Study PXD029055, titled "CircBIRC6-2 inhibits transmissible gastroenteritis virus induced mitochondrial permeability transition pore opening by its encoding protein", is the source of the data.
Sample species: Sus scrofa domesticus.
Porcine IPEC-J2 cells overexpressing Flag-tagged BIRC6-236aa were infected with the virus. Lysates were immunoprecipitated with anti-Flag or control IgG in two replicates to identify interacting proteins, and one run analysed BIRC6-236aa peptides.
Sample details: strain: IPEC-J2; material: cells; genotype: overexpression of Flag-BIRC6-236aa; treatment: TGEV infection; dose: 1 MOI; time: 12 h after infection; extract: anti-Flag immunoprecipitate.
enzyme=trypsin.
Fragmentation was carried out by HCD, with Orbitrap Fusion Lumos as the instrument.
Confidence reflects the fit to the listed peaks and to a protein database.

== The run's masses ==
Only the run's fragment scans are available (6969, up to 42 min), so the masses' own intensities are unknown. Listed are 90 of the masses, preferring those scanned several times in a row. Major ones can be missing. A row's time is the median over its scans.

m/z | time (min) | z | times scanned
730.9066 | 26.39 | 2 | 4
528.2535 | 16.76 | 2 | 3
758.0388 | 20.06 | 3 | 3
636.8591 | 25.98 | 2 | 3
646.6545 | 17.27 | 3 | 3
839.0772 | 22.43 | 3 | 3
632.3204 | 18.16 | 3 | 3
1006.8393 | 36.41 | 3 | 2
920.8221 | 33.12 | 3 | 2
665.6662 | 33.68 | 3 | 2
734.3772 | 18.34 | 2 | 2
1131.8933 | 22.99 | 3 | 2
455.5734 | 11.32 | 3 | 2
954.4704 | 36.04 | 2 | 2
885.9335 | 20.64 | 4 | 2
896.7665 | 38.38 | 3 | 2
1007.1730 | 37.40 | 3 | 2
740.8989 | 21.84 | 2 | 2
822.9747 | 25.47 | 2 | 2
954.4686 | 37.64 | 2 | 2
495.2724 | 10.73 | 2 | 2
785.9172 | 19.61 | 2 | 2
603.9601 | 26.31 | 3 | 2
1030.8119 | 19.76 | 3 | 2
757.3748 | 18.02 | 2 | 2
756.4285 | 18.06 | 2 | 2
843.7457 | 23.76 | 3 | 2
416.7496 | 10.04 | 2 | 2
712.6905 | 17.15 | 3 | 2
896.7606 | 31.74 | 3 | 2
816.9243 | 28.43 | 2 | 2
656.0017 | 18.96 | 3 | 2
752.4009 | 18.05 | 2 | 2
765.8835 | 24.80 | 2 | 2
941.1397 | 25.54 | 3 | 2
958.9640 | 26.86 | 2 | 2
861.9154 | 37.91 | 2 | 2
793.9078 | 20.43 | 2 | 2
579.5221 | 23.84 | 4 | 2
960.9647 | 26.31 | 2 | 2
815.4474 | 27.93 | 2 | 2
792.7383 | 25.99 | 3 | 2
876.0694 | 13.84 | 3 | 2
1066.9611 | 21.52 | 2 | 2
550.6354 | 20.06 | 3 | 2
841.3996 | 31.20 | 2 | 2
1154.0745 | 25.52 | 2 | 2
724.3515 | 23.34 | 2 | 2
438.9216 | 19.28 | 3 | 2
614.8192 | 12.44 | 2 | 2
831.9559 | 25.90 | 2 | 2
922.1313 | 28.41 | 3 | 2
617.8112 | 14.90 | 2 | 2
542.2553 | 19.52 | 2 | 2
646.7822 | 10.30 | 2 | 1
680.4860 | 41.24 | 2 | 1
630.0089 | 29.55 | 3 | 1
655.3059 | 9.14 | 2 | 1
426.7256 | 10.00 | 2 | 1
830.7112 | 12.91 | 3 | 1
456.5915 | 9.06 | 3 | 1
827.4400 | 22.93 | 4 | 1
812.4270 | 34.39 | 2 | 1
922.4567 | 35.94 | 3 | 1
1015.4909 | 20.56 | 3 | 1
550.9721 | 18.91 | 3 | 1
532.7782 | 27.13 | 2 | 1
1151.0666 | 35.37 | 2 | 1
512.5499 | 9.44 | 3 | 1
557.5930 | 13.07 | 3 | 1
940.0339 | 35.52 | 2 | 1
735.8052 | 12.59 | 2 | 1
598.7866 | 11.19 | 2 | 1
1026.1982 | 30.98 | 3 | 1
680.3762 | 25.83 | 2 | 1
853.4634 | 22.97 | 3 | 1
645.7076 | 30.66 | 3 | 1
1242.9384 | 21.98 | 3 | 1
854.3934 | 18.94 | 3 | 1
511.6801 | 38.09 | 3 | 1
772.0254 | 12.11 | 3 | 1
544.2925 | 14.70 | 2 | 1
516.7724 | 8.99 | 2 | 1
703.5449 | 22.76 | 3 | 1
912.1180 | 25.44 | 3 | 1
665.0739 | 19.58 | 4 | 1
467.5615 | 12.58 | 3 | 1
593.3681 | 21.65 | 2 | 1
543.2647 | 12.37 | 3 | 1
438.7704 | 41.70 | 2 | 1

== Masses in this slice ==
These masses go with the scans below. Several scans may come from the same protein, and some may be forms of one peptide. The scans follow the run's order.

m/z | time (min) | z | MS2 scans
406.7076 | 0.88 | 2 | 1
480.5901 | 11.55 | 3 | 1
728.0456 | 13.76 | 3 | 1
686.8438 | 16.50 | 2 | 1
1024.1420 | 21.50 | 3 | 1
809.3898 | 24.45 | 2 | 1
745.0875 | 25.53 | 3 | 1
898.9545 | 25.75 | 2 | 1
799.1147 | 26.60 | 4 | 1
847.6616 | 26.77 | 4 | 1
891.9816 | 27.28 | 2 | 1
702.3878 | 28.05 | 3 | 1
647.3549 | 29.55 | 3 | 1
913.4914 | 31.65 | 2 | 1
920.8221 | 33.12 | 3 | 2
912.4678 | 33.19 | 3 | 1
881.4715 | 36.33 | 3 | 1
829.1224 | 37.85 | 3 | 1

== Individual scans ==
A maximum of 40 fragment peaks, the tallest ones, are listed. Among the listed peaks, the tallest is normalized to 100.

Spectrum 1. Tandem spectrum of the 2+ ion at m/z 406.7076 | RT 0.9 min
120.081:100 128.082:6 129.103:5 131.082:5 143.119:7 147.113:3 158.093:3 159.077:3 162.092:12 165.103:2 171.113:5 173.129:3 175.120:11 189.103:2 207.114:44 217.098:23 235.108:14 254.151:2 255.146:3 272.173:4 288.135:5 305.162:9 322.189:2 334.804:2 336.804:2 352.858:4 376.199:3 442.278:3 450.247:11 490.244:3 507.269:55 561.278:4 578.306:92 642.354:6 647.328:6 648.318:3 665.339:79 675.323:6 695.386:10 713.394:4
Explained peaks:
120.081 → F immonium
578.306 → y6+
665.339 → y7+
507.269 → y5+
207.114 → a2+
217.098 → b2-H2O+
235.108 → b2+
450.247 → y4+
175.120 → y1+
305.162 → y2-NH3+
647.328 → y7-H2O+
288.135 → b3-H2O+
131.082 → internal SA-CO
561.278 → y6-NH3+
648.318 → y7-NH3+
159.077 → internal SA
158.093 → y1-NH3+
376.199 → y3-NH3+
490.244 → y5-NH3+
322.189 → y2+
Leading candidate: FSAGGAFR
Match probability: 99%

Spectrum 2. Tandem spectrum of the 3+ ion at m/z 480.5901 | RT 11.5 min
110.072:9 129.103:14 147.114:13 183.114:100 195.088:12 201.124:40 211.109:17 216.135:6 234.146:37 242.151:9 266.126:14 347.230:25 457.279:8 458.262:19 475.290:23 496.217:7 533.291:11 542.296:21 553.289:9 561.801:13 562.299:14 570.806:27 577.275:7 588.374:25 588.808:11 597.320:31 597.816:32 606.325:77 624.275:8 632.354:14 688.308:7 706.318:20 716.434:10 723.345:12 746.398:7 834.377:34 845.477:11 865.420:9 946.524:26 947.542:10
Explained peaks:
606.325 → y11++
201.124 → a2+
234.146 → y2+
834.377 → b8-H2O+
597.816 → y11-NH3++
597.320 → y11-H2O++
570.806 → y10++
946.524 → y8+
347.230 → y3+
588.374 → y5+
475.290 → y4+
542.296 → y9++
706.318 → b7-H2O+
458.262 → y4-NH3+
211.109 → b2-H2O+
266.126 → internal AGH
562.299 → y10-NH3++
129.103 → y1-H2O+
561.801 → y10-H2O++
147.114 → y1+
195.088 → internal GH
845.477 → y7+
533.291 → y9-H2O++
716.434 → y6+
242.151 → internal QL
110.072 → H immonium
457.279 → y4-H2O+
577.275 → b6-H2O+
496.217 → internal HTEQ
216.135 → y2-H2O+
Leading candidate: EVAGHTEQLQISK
Match probability: 99%

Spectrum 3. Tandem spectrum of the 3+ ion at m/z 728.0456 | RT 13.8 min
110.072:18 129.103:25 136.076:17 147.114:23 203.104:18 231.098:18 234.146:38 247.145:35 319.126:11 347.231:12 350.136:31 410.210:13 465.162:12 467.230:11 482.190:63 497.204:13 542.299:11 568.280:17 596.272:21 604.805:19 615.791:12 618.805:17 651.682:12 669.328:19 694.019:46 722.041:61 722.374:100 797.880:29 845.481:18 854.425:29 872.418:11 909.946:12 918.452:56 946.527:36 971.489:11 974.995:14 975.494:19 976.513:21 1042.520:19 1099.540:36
Against scan 2, the neutral mass is about 742.37 Da heavier. Shared peaks include scan 2's y1+, y2+, y3+, y7+, y8+ and y9++.
Explained peaks:
722.374 → prec-NH3+++
722.041 → prec-H2O+++
918.452 → b16++
234.146 → y2+
1099.540 → b10+
946.527 → y8+
797.880 → b14++
854.425 → b15++
129.103 → y1-H2O+
147.114 → y1+
976.513 → y17++
975.494 → b17++ M+1
1042.520 → b9+
669.328 → b12++
203.104 → a2+
231.098 → b2+
110.072 → H immonium
845.481 → y7+
618.805 → b11++
974.995 → b17++
909.946 → b16-NH3++
347.231 → y3+
542.299 → y9++
971.489 → b8+
872.418 → b7+
Leading candidate: TEELNREVAGHTEQLQISK
Match probability: 99%

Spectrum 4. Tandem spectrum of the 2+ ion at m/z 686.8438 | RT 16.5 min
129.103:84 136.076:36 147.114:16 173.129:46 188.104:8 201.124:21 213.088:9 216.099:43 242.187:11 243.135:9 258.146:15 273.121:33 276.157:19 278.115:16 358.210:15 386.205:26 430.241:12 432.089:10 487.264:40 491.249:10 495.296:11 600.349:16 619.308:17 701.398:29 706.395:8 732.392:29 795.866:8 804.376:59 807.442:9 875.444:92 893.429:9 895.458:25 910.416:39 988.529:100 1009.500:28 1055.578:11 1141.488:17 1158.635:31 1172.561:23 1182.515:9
Explained peaks:
129.103 → y1-H2O+
173.129 → a2+
136.076 → Y immonium
732.392 → y6+
1009.500 → y8+
895.458 → y7+
1172.561 → y9+
201.124 → b2+
619.308 → y5+
147.114 → y1+
491.249 → y4+
Leading candidate: SLYNYIQQDTK
Match probability: 98%

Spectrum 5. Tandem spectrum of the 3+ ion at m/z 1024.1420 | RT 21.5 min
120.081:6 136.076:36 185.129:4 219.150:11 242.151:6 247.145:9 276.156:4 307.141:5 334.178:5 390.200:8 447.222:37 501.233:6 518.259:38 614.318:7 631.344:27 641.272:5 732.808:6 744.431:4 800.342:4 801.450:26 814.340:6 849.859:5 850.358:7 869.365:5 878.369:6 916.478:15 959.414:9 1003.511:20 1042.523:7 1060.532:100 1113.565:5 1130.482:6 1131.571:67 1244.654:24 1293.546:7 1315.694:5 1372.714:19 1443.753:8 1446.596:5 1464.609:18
Explained peaks:
1060.532 → y11+
1131.571 → y12+
518.259 → y5+
447.222 → y4+
136.076 → Y immonium
631.344 → y6+
801.450 → y8+
1244.654 → y13+
1003.511 → y10+
1372.714 → y15+
1464.609 → b17+
916.478 → y9+
219.150 → a2+
247.145 → b2+
959.414 → b10+
1443.753 → y16+
390.200 → y3+
1293.546 → b14+
1042.523 → y11-H2O+
614.318 → y6-NH3+
120.081 → F immonium
1130.482 → b13+
501.233 → y5-NH3+
242.151 → internal GAL
1113.565 → y12-H2O+
1315.694 → y14+
334.178 → b3+
1446.596 → b17-H2O+
744.431 → y7+
276.156 → y2+
185.129 → internal AL
Leading candidate: FVSSSSSGGYGGGYGGGYAGALAGSDGLLAGNEK
Match probability: 99%

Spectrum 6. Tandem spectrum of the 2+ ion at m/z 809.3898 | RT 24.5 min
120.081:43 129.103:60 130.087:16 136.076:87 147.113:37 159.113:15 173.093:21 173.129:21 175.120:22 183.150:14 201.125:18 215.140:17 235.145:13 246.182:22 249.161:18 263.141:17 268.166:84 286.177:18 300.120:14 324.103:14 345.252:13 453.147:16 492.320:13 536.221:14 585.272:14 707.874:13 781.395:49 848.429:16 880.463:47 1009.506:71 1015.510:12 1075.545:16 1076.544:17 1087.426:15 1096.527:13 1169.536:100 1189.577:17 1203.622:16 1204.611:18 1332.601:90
Explained peaks:
1169.536 → y9+
1332.601 → y10+
136.076 → Y immonium
268.166 → b3-H2O+
1009.506 → y8+
129.103 → y1-H2O+
781.395 → y6+
880.463 → y7+
120.081 → F immonium
147.113 → y1+
246.182 → y2+
173.093 → b2+
286.177 → b3+
215.140 → internal TI
130.087 → y1-NH3+
453.147 → internal YC[+57.0215]E
585.272 → y9++
536.221 → internal VC[+57.0215]EF
324.103 → internal YC[+57.0215]
492.320 → y4+
345.252 → y3+
Leading candidate: ATIYC[+57.0215]EVC[+57.0215]EFVVK
Match probability: 99%

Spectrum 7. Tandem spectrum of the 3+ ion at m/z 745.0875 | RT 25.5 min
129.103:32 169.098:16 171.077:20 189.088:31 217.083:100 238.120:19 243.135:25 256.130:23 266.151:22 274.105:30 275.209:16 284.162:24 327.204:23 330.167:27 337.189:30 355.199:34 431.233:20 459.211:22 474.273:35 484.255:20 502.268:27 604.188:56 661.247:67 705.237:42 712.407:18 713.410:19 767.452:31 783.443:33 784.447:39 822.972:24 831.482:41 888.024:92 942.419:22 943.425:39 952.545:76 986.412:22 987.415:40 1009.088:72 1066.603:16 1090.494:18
Explained peaks:
217.083 → b2+
888.024 → y15++
952.545 → y16++
1009.088 → y17++
831.482 → y14++
129.103 → y1-H2O+
189.088 → a2+
767.452 → y13++
330.167 → b3+
243.135 → internal LE
822.972 → y14-NH3++
459.211 → b4+
1066.603 → y18++
275.209 → y2+
Leading candidate: TDLELQIEGLKEELAYLKK
Match probability: 90%

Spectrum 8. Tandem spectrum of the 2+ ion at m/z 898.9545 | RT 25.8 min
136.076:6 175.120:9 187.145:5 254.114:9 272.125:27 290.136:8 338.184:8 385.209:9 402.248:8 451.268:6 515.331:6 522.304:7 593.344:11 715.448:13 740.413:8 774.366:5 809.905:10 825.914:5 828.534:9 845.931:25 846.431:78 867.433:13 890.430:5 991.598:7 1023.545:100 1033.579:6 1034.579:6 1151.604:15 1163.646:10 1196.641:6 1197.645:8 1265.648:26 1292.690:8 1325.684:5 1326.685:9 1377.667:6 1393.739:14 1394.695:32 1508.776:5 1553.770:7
Explained peaks:
1023.545 → y8+
846.431 → y14-H2O++
1394.695 → y11+
272.125 → b3-H2O+
1265.648 → y10+
1151.604 → y9+
593.344 → y5+
175.120 → y1+
385.209 → b4-H2O+
740.413 → y6+
338.184 → y2+
290.136 → b3+
522.304 → y4+
1377.667 → y11-NH3+
451.268 → y3+
136.076 → Y immonium
774.366 → b7+
Leading candidate: STTIENQPWFAAIYR
Match probability: 99%

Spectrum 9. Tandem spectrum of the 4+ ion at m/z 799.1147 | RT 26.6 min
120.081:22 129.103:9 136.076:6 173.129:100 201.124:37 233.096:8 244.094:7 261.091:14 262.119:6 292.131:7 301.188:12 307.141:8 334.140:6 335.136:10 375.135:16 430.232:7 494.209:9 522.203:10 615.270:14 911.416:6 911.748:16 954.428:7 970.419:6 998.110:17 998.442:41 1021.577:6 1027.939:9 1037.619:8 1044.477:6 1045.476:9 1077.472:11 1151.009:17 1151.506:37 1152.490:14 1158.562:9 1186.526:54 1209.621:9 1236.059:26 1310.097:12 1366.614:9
Explained peaks: -
Leading candidate: not identified

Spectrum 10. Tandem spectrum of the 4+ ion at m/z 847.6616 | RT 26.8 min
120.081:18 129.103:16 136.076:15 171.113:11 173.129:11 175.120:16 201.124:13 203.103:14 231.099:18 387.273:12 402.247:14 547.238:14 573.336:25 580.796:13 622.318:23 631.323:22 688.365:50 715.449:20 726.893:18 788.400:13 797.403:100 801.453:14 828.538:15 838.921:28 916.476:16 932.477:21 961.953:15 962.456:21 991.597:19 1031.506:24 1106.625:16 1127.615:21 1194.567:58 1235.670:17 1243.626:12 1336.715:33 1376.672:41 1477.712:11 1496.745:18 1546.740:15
Explained peaks: -
Leading candidate: no peptide assigned

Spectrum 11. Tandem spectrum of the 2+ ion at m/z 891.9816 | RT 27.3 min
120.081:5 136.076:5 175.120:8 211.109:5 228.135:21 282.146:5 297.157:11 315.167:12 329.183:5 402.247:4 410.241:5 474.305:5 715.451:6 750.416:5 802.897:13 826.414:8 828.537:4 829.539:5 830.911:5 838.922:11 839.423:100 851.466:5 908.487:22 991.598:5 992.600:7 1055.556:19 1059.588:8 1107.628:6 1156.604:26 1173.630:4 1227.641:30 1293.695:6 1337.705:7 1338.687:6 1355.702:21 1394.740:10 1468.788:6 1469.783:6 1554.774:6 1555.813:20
Explained peaks:
1227.641 → y11+
1156.604 → y10+
908.487 → y8+
228.135 → b2+
1355.702 → y12+
1555.813 → y14+
1055.556 → y9+
315.167 → b3+
297.157 → b3-H2O+
175.120 → y1+
1469.783 → y13+ M+1
1468.788 → y13+
410.241 → b4-H2O+
120.081 → F immonium
329.183 → internal QSL
750.416 → y6+
211.109 → b2-NH3+
474.305 → y4+
851.466 → y7+
Leading candidate: VQSLQATFGTFESIVR
Match probability: 75%
Runners-up: VQSLQATFGTFESLVR (prob. 15%)

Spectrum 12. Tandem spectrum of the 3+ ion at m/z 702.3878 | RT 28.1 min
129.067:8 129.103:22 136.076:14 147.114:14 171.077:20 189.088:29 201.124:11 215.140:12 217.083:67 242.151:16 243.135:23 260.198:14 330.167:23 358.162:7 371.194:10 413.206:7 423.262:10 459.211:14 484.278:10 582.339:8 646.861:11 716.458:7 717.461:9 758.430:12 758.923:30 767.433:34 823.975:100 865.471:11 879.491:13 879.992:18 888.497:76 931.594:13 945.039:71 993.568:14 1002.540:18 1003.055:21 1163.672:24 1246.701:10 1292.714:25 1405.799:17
Compared with scan 7, this peptide measures about 128.10 Da lighter. The peaks in common include scan 7's b2+, b3+ and b4+. Moved by the same mass, divided by the ion's charge: that scan's y2+ to 147.114 (y1+ here), y14++ to 767.433 (y13++ here), y15++ to 823.975 (y14++ here), y16++ to 888.497 (y15++ here), y17++ to 945.039 (y16++ here).
Explained peaks:
823.975 → y14++
888.497 → y15++
945.039 → y16++
217.083 → b2+
767.433 → y13++
758.923 → y13-NH3++
189.088 → a2+
1292.714 → y11+
1163.672 → y10+
243.135 → internal LE
330.167 → b3+
129.103 → y1-H2O+
879.992 → y15-NH3++
1405.799 → y12+
242.151 → internal LQ
459.211 → b4+
147.114 → y1+
993.568 → y8+
260.198 → y2+
136.076 → Y immonium
879.491 → y15-H2O++
758.430 → y13-H2O++
215.140 → internal LE-CO
865.471 → y7+
646.861 → y11++
371.194 → internal ELQ
423.262 → y3+
484.278 → internal LELQ
582.339 → y10++
358.162 → internal DLE
Leading candidate: TDLELQIEGLKEELAYLK
Match probability: 99%

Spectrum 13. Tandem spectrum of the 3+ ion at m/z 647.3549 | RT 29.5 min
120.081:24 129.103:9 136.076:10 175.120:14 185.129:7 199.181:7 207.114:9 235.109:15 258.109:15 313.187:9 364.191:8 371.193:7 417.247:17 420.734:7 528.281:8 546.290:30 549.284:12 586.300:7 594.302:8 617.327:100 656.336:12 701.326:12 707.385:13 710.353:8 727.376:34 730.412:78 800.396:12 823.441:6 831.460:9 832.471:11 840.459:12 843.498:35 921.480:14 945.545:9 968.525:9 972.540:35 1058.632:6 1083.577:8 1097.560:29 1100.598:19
Explained peaks:
617.327 → y5+
730.412 → y6+
972.540 → y8+
843.498 → y7+
727.376 → b7+
546.290 → y4+
1097.560 → b10+
1100.598 → y9+
417.247 → y3+
258.109 → internal QE
175.120 → y1+
840.459 → b8+
656.336 → b6+
313.187 → b3+
968.525 → b9+
1083.577 → y9-NH3+
528.281 → b5+
710.353 → b7-NH3+
371.193 → internal LQE
185.129 → b2+
823.441 → b8-NH3+
Leading candidate: LAQQSQALQELIAELER
Match probability: 99%

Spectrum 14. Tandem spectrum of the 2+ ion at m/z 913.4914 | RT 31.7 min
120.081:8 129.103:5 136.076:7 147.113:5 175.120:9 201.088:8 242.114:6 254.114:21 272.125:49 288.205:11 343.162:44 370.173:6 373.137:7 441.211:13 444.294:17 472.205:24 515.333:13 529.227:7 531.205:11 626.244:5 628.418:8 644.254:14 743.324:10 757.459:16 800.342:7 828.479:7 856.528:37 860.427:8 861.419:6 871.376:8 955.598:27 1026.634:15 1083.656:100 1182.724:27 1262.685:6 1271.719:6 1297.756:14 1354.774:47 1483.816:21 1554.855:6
Explained peaks:
1083.656 → y11+
272.125 → b3+
1354.774 → y14+
343.162 → b4+
856.528 → y8+
1182.724 → y12+
955.598 → y9+
472.205 → b5+
1483.816 → y15+
254.114 → b3-H2O+
444.294 → y4+
757.459 → y7+
1026.634 → y10+
1297.756 → y13+
644.254 → b7+
515.333 → y5+
288.205 → y2+
743.324 → b8+
175.120 → y1+
201.088 → b2+
871.376 → b10+
628.418 → y6+
800.342 → b9+
529.227 → b6+
373.137 → internal AEGD
1554.855 → y16+
626.244 → b7-H2O+
Leading candidate: [+42.0106]-ASAAEGDVGAVVELAGVLR
Match probability: 99%

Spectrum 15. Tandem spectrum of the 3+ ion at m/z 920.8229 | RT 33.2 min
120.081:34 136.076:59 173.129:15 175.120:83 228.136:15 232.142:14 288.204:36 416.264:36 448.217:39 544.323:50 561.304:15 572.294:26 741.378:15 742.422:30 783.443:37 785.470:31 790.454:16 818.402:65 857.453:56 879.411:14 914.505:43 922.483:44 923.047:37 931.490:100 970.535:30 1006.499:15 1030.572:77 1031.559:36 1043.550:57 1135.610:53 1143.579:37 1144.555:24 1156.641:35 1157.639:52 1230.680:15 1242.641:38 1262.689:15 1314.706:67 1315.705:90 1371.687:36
Explained peaks:
175.120 → y1+
136.076 → Y immonium
1043.550 → y8+
544.323 → y4+
914.505 → y7+
416.264 → y3+
288.204 → y2+
1156.641 → y9+
785.470 → y6+
Leading candidate: YC[+57.0215]VQLAQIQSQITALEEQLQQIR
Match probability: 90%

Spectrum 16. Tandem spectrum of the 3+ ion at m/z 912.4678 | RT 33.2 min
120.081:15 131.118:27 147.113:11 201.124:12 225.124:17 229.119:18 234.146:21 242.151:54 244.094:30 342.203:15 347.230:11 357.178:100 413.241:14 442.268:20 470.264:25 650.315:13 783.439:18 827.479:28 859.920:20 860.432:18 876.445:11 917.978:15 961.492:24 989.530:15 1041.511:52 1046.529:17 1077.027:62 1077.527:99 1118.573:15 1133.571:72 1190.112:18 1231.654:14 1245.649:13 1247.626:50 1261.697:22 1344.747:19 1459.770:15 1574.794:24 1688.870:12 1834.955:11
Explained peaks:
357.178 → b3+
1077.527 → y18++ M+1
1133.571 → y19++
1077.027 → y18++
242.151 → b2+
1041.511 → y17++
1247.626 → y21++
244.094 → internal QD
470.264 → b4+
961.492 → y16++
1574.794 → y13+
234.146 → y2+
442.268 → a4+
1344.747 → y11+
1190.112 → y20++
229.119 → internal DI
225.124 → b2-NH3+
1459.770 → y12+
989.530 → y8+
120.081 → F immonium
917.978 → y15++
342.203 → internal DIL
1118.573 → y9+
413.241 → internal DILA
1231.654 → y10+
201.124 → internal LS
876.445 → y7+
347.230 → y3+
147.113 → y1+
1834.955 → y15+
Leading candidate: IQDILAC[+57.0215]SFLDDLLELRDEELSK
Match probability: 99%

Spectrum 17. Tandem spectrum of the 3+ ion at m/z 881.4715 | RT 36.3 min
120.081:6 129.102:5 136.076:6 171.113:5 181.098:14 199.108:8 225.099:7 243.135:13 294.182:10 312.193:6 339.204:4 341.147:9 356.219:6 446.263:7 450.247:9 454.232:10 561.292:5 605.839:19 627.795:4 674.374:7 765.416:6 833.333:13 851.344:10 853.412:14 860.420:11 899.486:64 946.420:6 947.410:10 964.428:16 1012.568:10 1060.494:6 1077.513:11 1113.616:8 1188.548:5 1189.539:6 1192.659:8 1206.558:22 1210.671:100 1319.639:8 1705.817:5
Explained peaks:
1210.671 → y11+
899.486 → y8+
1206.558 → b10+
605.839 → y11++
964.428 → b8+
181.098 → internal PT-H2O
833.333 → b7-H2O+
243.135 → internal LE
1077.513 → b9+
851.344 → b7+
294.182 → internal IPT-H2O
454.232 → internal PQLD
1012.568 → y9+
947.410 → b8-NH3+
450.247 → y8++
199.108 → internal PT
1319.639 → b11+
1192.659 → y11-H2O+
1113.616 → y10+
446.263 → y4+
674.374 → y6+
1060.494 → b9-NH3+
136.076 → Y immonium
1189.539 → b10-NH3+
946.420 → b8-H2O+
356.219 → internal ILE
312.193 → internal IPT
171.113 → internal GL
1188.548 → b10-H2O+
561.292 → y5+
129.102 → y1-H2O+
339.204 → internal LPQ
Leading candidate: ESDLENYILELIPTLPQLDGLEK
Match probability: 99%

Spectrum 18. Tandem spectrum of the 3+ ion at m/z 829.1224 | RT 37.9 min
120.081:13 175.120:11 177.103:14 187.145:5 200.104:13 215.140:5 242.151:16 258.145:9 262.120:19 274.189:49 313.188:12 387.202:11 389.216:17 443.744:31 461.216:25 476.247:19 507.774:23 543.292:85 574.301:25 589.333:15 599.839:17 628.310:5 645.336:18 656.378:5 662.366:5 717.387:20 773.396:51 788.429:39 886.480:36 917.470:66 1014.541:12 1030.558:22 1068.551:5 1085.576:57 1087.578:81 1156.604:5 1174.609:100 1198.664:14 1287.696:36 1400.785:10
Explained peaks: -
Leading candidate: no peptide assigned

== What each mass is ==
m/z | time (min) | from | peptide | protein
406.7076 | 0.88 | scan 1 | FSAGGAFR | Keratin, type I cytoskeletal 19 (A0A480NN13) (or a close relative)
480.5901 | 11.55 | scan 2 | EVAGHTEQLQISK | Keratin, type I cytoskeletal 19 (A0A480NN13) (or a close relative)
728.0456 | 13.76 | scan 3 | TEELNREVAGHTEQLQISK | Keratin, type I cytoskeletal 19 (A0A480NN13) (or a close relative)
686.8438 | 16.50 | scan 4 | SLYNYIQQDTK | ANXA2
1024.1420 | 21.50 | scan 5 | FVSSSSSGGYGGGYGGGYAGALAGSDGLLAGNEK | a variant or close relative of Keratin, type I cytoskeletal 19 (A0A480NN13)
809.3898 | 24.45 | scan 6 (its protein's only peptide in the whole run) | ATIYC[+57.0215]EVC[+57.0215]EFVVK | Prosaposin (A0A8D1VTM6) (rests on one peptide)
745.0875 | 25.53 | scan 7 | TDLELQIEGLKEELAYLKK | Keratin, type I cytoskeletal 19 (A0A480NN13) (or a close relative)
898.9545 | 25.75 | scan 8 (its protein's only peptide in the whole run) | STTIENQPWFAAIYR | PLAU (rests on one peptide)
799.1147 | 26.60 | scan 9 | unlabelled | -
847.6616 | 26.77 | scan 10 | unlabelled | -
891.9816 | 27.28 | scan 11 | VQSLQATFGTFESIVR (I or L uncertain) | Cytoskeleton-associated protein 4 (A0A480YZR2)
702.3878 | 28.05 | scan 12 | TDLELQIEGLKEELAYLK | Keratin, type I cytoskeletal 19 (A0A480NN13) (or a close relative)
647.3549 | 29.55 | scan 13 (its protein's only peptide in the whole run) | LAQQSQALQELIAELER | E3 ubiquitin-protein ligase TRIM21 (A0A8D0V7X5) (rests on one peptide)
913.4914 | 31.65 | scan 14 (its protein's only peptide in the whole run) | [+42.0106]-ASAAEGDVGAVVELAGVLR | LPCAT3 (rests on one peptide)
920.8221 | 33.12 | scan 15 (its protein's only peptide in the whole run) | YC[+57.0215]VQLAQIQSQITALEEQLQQIR | KRT10 (or a close relative) (rests on one peptide)
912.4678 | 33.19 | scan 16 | IQDILAC[+57.0215]SFLDDLLELRDEELSK | PPP2R3C
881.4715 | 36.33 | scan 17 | ESDLENYILELIPTLPQLDGLEK | PPP2R3C
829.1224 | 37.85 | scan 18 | unlabelled | -

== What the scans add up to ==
- Scans 1, 2, 3, 5, 7 and 12: 6 peptides of Keratin, type I cytoskeletal 19 (A0A480NN13) or of its close relatives.
- Scans 16 and 17: 2 peptides of Serine/threonine-protein phosphatase 2A regulatory subunit B'' subunit gamma (PPP2R3C, A0A0B8RVK9). These scans cover residues 190-212 and 240-262 of its 453 residues.